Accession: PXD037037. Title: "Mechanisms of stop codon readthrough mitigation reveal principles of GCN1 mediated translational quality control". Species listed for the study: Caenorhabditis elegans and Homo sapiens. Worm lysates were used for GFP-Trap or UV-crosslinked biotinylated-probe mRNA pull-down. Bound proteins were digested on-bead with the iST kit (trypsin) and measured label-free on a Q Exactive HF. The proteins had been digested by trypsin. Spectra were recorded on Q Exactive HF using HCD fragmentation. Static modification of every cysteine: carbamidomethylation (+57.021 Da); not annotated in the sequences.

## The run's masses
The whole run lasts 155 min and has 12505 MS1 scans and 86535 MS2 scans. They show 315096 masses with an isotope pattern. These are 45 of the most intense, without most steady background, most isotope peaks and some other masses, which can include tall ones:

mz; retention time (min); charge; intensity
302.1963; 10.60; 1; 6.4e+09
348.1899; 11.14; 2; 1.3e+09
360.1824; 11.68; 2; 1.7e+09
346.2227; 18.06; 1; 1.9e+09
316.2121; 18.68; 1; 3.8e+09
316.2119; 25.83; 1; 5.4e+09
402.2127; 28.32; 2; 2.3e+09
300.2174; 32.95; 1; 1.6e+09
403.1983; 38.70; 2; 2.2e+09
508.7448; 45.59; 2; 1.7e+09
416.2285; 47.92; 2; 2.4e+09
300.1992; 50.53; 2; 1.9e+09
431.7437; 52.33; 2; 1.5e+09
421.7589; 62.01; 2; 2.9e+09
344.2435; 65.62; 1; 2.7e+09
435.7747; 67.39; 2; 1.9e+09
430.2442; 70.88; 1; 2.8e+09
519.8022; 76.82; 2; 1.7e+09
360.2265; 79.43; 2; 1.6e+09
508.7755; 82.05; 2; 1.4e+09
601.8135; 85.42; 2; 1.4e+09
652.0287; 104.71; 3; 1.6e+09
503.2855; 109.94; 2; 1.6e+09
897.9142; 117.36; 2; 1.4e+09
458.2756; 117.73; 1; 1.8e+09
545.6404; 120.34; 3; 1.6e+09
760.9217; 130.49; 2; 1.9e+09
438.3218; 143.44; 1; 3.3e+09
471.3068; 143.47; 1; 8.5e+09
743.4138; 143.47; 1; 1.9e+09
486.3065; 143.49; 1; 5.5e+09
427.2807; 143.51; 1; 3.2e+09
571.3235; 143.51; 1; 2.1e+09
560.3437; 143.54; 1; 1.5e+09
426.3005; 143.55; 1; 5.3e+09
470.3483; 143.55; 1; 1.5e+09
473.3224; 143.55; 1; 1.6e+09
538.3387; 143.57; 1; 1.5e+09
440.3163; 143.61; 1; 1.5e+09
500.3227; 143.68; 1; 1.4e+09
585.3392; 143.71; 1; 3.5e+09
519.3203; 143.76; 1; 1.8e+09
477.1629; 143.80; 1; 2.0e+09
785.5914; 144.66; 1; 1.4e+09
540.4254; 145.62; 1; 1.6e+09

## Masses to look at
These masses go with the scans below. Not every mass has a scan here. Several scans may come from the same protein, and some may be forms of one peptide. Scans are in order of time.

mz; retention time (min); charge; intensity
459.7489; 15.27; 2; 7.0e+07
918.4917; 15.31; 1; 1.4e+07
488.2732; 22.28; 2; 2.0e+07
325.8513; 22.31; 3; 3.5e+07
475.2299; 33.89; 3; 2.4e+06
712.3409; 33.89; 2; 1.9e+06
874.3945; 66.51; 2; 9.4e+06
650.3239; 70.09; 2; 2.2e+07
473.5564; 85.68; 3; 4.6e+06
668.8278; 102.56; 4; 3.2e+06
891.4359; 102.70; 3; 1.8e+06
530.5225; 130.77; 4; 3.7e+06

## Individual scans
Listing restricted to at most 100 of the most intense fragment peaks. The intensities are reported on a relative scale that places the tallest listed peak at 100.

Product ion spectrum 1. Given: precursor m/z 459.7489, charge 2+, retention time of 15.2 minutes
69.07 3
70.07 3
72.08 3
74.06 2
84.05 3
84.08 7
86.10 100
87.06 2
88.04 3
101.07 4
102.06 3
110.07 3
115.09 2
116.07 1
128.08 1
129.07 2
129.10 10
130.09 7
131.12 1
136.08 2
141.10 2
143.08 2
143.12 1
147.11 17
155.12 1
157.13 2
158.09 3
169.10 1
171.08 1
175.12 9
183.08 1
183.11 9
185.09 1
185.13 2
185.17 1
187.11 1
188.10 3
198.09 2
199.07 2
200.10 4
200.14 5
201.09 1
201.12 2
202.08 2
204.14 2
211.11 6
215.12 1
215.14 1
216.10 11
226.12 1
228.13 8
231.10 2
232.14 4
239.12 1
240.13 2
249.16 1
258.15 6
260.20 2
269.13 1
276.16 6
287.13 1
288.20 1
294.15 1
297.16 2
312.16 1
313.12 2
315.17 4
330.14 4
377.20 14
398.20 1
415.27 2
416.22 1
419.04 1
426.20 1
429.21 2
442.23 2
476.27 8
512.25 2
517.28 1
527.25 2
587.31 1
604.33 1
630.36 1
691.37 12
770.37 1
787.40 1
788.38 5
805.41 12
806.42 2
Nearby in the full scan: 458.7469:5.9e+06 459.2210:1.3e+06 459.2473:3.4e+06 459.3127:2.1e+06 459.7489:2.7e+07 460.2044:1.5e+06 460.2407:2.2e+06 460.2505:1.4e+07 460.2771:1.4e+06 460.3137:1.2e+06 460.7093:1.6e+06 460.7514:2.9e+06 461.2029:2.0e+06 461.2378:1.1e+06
Peptide call: INSQVTEK, probability 0.99
Source protein: Protein F37C4.5 (F37C4.5, O44400)
Marked peaks: 72.08 [imm V], 74.06 [imm T], 84.05 [imm E-H2O], 84.08 [imm K-NH3], 86.10 [imm L/I], 87.06 [imm N], 101.07 [imm Q], 102.06 [imm E], 129.10 [y1-H2O], 130.09 [y1-NH3], 147.11 [y1], 183.11 [int(VT-H2O)], 188.10 [int(SQ-CO)], 198.09 [int(SQ-H2O)], 200.14 [a2], 201.12 [int(VT)], 202.08 [int(NS)], 211.11 [b2-NH3], 216.10 [int(SQ)], 228.13 [b2], 231.10 [int(TE)], 258.15 [y2-H2O], 276.16 [y2], 297.16 [b3-H2O], 315.17 [b3], 377.20 [y3], 416.22 [int(SQVT)], 426.20 [b4-NH3], 429.21 [int(NSQV)], 476.27 [y4], 587.31 [y5-NH3], 604.33 [y5], 691.37 [y6], 787.40 [y7-H2O], 788.38 [y7-NH3], 805.41 [y7]

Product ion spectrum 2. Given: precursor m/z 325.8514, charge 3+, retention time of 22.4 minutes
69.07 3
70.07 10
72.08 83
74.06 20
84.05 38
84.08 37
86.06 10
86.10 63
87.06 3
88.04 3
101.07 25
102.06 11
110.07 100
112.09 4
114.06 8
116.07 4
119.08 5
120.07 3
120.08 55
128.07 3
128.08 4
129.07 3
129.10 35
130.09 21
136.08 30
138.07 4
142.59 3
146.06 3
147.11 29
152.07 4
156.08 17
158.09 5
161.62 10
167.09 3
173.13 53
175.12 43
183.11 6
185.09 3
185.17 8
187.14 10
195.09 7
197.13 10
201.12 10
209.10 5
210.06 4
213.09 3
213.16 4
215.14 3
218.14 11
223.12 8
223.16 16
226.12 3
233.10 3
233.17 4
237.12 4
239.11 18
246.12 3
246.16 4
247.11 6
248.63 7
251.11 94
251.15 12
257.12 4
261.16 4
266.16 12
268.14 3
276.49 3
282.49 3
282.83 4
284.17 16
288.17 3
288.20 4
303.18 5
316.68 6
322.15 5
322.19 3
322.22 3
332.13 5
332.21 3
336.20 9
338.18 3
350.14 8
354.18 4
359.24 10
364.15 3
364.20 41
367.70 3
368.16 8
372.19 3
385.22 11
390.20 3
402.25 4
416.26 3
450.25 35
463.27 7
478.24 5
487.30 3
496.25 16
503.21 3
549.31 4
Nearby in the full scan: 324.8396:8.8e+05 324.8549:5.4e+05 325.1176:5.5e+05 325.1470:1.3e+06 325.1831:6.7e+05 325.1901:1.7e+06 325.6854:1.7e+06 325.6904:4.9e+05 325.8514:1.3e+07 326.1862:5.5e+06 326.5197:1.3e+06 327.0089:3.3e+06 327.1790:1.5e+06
Peptide call: [+42.0106]-AHIVQTHK, probability 0.99
Source protein: Protein F37C4.5 (F37C4.5, O44400)
Marked peaks: 72.08 [imm V], 74.06 [y1++], 84.05 [imm Q-NH3], 84.08 [imm K-NH3], 86.06 [a1], 86.10 [imm L/I], 101.07 [imm Q], 110.07 [imm H], 114.06 [b1], 129.10 [y1-H2O], 130.09 [y1-NH3], 142.59 [y2++], 147.11 [y1], 185.17 [int(IV-CO)], 213.16 [int(IV)], 223.12 [a2], 223.16 [int(HI-CO)], 233.10 [b2-H2O], 239.11 [int(TH)], 248.63 [y4-NH3++], 251.11 [b2], 251.15 [int(HI)], 266.16 [y2-H2O], 284.17 [y2], 288.17 [y7+++], 336.20 [a3], 364.20 [b3], 385.22 [y3], 463.27 [b4], 496.25 [y4-NH3]

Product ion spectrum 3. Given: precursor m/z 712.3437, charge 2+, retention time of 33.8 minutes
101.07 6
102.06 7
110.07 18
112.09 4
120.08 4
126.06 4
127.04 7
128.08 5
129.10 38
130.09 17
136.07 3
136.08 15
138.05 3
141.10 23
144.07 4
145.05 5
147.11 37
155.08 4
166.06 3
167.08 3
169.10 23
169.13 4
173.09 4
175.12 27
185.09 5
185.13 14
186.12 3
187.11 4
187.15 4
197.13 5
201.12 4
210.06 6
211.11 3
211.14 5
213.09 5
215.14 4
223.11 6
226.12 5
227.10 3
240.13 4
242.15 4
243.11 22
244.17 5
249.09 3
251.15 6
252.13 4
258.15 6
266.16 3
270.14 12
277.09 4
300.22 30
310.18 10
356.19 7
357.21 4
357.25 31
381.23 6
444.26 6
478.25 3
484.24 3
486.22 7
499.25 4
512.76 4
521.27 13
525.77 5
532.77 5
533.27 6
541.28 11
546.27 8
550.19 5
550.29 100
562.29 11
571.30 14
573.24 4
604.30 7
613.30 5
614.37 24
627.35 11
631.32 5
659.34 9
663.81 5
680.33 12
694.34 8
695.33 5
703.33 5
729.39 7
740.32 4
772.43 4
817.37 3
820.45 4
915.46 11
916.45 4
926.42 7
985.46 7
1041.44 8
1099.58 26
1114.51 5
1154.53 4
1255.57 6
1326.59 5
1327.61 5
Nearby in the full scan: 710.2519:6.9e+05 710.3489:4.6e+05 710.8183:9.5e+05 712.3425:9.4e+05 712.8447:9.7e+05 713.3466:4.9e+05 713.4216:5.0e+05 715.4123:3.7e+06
Peptide call: PATIDDRTDEYK, probability 0.99
Source protein: Protein F37C4.5 (F37C4.5, O44400)
Marked peaks: 102.06 [imm E], 112.09 [imm R-NH3], 129.10 [y1-H2O], 130.09 [y1-NH3], 136.08 [imm Y], 141.10 [a2], 147.11 [y1], 169.10 [b2], 242.15 [a3], 252.13 [b3-H2O], 270.14 [b3], 310.18 [y2], 663.81 [y11++], 703.33 [prec-H2O++], 926.42 [y7], 985.46 [b9], 1041.44 [y8], 1114.51 [b10], 1154.53 [y9], 1255.57 [y10]

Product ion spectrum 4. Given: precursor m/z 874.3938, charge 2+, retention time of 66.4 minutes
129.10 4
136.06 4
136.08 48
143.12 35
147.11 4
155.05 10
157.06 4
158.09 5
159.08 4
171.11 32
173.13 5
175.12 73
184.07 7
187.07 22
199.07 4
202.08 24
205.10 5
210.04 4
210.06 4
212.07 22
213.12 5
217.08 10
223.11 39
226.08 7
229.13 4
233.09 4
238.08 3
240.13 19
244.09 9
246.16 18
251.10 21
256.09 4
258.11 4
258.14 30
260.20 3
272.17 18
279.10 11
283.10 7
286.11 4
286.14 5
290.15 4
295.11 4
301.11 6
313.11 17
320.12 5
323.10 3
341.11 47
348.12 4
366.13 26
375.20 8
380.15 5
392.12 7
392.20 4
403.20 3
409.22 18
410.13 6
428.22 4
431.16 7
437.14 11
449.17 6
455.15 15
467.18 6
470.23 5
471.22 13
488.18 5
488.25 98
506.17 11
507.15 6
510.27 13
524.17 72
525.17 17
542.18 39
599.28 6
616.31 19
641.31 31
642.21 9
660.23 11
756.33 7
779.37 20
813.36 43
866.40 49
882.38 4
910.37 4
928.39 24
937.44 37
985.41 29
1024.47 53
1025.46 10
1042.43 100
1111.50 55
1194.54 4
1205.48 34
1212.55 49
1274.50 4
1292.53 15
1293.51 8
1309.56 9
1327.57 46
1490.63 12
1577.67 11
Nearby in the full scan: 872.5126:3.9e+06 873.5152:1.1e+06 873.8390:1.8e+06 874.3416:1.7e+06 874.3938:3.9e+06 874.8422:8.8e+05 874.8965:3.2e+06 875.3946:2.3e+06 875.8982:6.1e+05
Peptide call: GLSYDTSSASYQPTDR, probability 0.99
Source protein: Prion-like (glutamine/asparagine-rich) domain bearing protein pqn-59 (pqn-59, O61708)
Marked peaks: 136.08 [imm Y], 143.12 [a2], 158.09 [y1-NH3], 159.08 [int(SA)], 171.11 [b2], 175.12 [y1], 199.07 [int(DT-H2O)], 217.08 [int(DT)], 223.11 [int(SY-CO)], 233.09 [int(SY-H2O)], 240.13 [b3-H2O], 251.10 [int(SY)], 258.14 [b3], 279.10 [int(YD)], 290.15 [y2], 348.12 [int(SYD-H2O)], 366.13 [int(SYD)], 380.15 [int(YDT)], 403.20 [b4-H2O], 467.18 [int(SYDT)], 470.23 [y4-H2O], 471.22 [y4-NH3], 488.25 [y4], 599.28 [y5-NH3], 616.31 [y5], 779.37 [y6], 866.40 [y7], 882.38 [b9], 937.44 [y8], 1024.47 [y9], 1111.50 [y10], 1194.54 [y11-H2O], 1212.55 [y11], 1309.56 [y12-H2O], 1327.57 [y12], 1490.63 [y13], 1577.67 [y14]

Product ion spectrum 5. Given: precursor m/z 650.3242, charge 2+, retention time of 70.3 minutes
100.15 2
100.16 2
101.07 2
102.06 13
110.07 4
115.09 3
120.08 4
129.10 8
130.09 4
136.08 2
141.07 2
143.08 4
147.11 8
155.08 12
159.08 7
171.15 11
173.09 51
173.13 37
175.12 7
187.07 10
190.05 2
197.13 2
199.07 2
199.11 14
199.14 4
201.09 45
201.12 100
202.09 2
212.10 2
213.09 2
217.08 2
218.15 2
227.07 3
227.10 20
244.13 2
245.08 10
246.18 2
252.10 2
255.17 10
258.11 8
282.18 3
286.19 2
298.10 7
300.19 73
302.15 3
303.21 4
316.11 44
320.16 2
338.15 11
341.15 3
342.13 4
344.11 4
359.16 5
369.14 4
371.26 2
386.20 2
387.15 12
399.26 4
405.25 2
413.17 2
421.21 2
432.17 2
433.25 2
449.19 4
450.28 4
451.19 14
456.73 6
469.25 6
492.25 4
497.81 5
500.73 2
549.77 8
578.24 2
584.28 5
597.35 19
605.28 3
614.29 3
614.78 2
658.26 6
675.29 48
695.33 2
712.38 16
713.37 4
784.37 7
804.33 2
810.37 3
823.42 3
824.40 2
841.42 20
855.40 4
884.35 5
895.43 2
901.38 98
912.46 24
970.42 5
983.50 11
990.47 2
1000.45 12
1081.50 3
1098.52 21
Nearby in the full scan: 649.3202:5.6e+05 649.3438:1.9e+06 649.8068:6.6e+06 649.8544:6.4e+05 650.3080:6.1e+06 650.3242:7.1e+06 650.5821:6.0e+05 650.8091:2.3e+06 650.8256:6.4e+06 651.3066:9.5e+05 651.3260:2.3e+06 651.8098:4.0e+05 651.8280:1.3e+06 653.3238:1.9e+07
Peptide call: SIVVPEPECNR, probability 0.99
Source protein: Protein F37C4.5 (F37C4.5, O44400)
Marked peaks: 102.06 [imm E], 171.15 [int(VV-CO)], 173.13 [a2], 175.12 [y1], 197.13 [int(VP)], 199.11 [int(PE-CO)], 199.14 [int(VV)], 201.12 [b2], 227.10 [int(PE)], 282.18 [b3-H2O], 300.19 [b3], 338.15 [y5++], 371.26 [a4], 399.26 [b4], 432.17 [y3-NH3], 449.19 [y3], 451.19 [y7++], 500.73 [y8++], 578.24 [y4], 658.26 [y5-NH3], 675.29 [y5], 804.33 [y6], 884.35 [y7-NH3], 901.38 [y7], 1000.45 [y8]

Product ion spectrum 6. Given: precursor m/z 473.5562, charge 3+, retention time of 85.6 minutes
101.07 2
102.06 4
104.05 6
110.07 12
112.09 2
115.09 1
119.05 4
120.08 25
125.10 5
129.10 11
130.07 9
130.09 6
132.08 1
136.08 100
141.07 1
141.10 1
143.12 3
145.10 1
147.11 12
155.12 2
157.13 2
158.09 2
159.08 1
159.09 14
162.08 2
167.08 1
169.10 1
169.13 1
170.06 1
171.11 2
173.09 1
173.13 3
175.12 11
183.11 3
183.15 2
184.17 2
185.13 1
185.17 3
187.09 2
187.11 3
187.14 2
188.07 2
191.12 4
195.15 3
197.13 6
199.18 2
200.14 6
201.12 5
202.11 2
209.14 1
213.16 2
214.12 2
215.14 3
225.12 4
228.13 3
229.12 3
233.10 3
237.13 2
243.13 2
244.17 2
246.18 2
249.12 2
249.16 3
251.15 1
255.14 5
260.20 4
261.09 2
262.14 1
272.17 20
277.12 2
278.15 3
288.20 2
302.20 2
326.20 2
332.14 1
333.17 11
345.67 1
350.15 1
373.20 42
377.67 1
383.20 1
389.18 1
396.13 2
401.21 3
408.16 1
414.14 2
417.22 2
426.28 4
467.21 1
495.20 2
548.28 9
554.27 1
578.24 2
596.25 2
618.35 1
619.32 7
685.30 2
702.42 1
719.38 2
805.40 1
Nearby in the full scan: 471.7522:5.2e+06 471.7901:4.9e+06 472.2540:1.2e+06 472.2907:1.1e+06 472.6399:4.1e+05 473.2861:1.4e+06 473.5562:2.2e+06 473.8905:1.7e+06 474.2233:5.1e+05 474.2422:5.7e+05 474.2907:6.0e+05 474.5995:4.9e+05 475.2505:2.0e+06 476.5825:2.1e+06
Peptide call: EM[+15.9949]HVTWAFEPR, probability 0.99
Source protein: RRM domain-containing protein (tiar-2, Q9U2F5)
Marked peaks: 102.06 [a1], 104.05 [imm M], 110.07 [imm H], 112.09 [imm R-NH3], 120.08 [imm F], 158.09 [y1-NH3], 159.09 [imm W], 175.12 [y1], 255.14 [y2-NH3], 272.17 [y2], 350.15 [b3-CH4SO], 383.20 [y3-H2O], 396.13 [b3-H2O], 401.21 [y3], 414.14 [b3], 495.20 [b4-H2O], 548.28 [y4], 596.25 [b5-H2O], 619.32 [y5], 805.40 [y6]

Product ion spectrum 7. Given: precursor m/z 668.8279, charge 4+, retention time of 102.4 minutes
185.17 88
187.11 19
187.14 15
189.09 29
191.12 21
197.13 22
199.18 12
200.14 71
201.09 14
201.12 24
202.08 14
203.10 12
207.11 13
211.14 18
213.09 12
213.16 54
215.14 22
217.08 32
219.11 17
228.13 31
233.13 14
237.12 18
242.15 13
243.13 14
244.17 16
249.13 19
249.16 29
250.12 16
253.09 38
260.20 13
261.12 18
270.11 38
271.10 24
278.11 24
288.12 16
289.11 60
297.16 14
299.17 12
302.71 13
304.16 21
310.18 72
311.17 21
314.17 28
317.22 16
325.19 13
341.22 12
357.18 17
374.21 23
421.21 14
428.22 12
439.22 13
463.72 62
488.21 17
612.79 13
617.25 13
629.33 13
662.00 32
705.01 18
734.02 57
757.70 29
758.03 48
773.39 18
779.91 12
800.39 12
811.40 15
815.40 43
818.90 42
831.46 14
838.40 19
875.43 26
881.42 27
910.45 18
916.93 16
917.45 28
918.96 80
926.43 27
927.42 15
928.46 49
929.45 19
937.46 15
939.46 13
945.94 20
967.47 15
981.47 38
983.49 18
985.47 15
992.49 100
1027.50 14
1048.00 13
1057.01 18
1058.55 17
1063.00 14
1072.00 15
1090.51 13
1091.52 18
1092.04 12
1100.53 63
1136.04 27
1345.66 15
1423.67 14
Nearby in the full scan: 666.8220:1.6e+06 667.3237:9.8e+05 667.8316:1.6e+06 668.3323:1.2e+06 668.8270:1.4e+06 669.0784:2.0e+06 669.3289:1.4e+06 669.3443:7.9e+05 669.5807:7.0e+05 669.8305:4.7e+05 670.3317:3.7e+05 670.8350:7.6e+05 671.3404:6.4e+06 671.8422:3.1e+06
Peptide call: SSNIASEFSIGRPATIDDRTDEYK, probability 0.99
Source protein: Protein F37C4.5 (F37C4.5, O44400)
Marked peaks: 261.12 [a3], 270.11 [int(ASE-H2O)], 271.10 [b3-H2O], 288.12 [int(ASE)], 289.11 [b3], 299.17 [int(NIA)], 310.18 [y2], 421.21 [y3-H2O], 439.22 [y3], 463.72 [y7++], 662.00 [y17+++], 705.01 [y18+++], 734.02 [y19+++], 757.70 [y20+++], 758.03 [y20+++ 13C], 811.40 [y6], 818.90 [y14++], 875.43 [y15++], 910.45 [y16-NH3++], 918.96 [y16++], 926.43 [y7], 983.49 [y17-H2O++], 992.49 [y17++], 1048.00 [y18-H2O++], 1057.01 [y18++], 1091.52 [y19-H2O++], 1100.53 [y19++], 1136.04 [y20++], 1423.67 [y12]

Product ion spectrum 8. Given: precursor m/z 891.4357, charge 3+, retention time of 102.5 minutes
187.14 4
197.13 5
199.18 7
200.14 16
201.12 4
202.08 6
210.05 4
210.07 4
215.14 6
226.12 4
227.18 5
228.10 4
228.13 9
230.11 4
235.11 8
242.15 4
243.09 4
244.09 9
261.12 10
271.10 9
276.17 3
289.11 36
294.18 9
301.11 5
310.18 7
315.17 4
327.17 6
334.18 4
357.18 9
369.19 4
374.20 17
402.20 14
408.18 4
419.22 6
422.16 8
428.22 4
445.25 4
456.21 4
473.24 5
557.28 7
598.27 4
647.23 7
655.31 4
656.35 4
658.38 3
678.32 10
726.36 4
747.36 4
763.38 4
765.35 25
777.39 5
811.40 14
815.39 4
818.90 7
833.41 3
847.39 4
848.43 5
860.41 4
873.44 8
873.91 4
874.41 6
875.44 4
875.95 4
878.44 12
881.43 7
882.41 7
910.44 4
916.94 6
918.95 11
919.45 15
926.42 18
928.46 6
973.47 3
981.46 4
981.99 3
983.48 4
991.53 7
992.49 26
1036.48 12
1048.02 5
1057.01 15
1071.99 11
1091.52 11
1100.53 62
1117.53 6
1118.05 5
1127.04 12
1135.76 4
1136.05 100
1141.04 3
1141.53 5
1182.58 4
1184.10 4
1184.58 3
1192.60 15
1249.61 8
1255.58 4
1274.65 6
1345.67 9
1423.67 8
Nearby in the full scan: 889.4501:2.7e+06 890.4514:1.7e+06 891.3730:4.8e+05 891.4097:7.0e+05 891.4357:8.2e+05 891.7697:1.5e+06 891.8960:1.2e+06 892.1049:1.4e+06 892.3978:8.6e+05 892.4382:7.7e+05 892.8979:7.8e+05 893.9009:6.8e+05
Same neutral mass as scan 7, in a different charge state and at about the same time. Recurring here: that scan's y12, y14++, y15++, y16++, y17++, y18++, y19++ and y20++.
Peptide call: SSNIASEFSIGRPATIDDRTDEYK, probability 0.99
Source protein: Protein F37C4.5 (F37C4.5, O44400)
Marked peaks: 187.14 [int(TI-CO)], 197.13 [int(TI-H2O)], 200.14 [int(NI-CO)], 201.12 [int(SI)], 202.08 [int(SN)], 215.14 [int(TI)], 228.13 [int(NI)], 235.11 [int(FS)], 261.12 [a3], 271.10 [b3-H2O], 289.11 [b3], 310.18 [y2], 315.17 [int(SNI)], 374.20 [a4], 402.20 [b4], 456.21 [b5-NH3], 473.24 [b5], 811.40 [y6], 818.90 [y14++], 833.41 [y22+++], 875.44 [y15++], 910.44 [y16-NH3++], 918.95 [y16++], 926.42 [y7], 983.48 [y17-H2O++], 992.49 [y17++], 1036.48 [b10], 1048.02 [y18-H2O++], 1057.01 [y18++], 1091.52 [y19-H2O++], 1100.53 [y19++], 1117.53 [b21++], 1127.04 [y20-H2O++], 1136.05 [y20++], 1184.10 [y21-NH3++], 1192.60 [y21++], 1249.61 [b12], 1255.58 [y10], 1423.67 [y12]

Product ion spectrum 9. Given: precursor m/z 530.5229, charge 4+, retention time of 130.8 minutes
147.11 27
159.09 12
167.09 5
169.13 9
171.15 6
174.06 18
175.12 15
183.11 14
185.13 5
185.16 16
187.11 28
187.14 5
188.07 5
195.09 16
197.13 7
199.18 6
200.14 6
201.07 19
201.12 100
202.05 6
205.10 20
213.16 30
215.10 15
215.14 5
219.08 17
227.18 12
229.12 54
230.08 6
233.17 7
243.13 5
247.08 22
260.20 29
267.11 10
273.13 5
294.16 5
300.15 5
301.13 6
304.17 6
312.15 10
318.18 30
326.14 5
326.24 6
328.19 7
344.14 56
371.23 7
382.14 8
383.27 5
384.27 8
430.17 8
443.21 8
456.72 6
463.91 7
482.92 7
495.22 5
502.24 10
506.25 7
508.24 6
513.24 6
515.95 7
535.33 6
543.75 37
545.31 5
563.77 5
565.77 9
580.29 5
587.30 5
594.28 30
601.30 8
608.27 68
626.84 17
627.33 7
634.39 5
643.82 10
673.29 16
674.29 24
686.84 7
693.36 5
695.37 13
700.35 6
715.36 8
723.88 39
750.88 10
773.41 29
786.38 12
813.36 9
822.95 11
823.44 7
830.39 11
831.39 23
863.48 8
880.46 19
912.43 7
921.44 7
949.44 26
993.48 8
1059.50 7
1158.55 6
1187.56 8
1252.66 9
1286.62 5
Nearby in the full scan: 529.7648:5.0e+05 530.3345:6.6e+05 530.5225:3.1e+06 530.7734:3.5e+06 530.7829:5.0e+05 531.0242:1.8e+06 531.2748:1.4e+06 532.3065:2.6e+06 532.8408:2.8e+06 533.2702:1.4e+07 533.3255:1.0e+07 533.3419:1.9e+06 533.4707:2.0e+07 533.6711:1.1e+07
Peptide call: MDLDVVGHYSRPDVFQLK, probability 0.99
Source protein: CN hydrolase domain-containing protein (nit-1, Q23384)
Marked peaks: 147.11 [y1], 219.08 [a2], 247.08 [b2], 260.20 [y2], 294.16 [int(VGH)], 312.15 [int(PDV)], 328.19 [int(LDV)], 344.14 [int(DLD)], 371.23 [y3-NH3], 443.21 [int(DLDV)], 463.91 [y11+++], 482.92 [y12+++], 515.95 [y13+++], 535.33 [y4], 545.31 [y9++], 587.30 [y15+++], 626.84 [y10++], 634.39 [y5], 686.84 [y11-NH3++], 695.37 [y11++], 715.36 [y12-NH3++], 723.88 [y12++], 773.41 [y13++], 822.95 [y14++], 880.46 [y15++], 921.44 [b16-H2O++], 1252.66 [y10]

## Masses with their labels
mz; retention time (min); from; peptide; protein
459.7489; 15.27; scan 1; INSQVTEK; F37C4.5
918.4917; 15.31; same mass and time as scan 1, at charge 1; INSQVTEK; F37C4.5
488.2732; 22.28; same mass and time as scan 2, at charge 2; [+42.0106]-AHIVQTHK; F37C4.5
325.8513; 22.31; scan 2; [+42.0106]-AHIVQTHK; F37C4.5
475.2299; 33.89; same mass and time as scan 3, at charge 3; PATIDDRTDEYK; F37C4.5
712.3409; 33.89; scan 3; PATIDDRTDEYK; F37C4.5
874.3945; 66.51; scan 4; GLSYDTSSASYQPTDR; pqn-59
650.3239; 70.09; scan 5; SIVVPEPECNR; F37C4.5
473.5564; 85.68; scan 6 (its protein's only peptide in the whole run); EM[+15.9949]HVTWAFEPR; tiar-2 (rests on one peptide)
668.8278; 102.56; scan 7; SSNIASEFSIGRPATIDDRTDEYK; F37C4.5
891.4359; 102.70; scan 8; SSNIASEFSIGRPATIDDRTDEYK; F37C4.5
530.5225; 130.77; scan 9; MDLDVVGHYSRPDVFQLK; nit-1

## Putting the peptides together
- Scans 1, 2, 3, 5, 7 and 8: 5 peptides of Protein F37C4.5 (F37C4.5, O44400). These scans cover residues 2-9, 285-295, 337-360 and 456-463 of its 556 residues.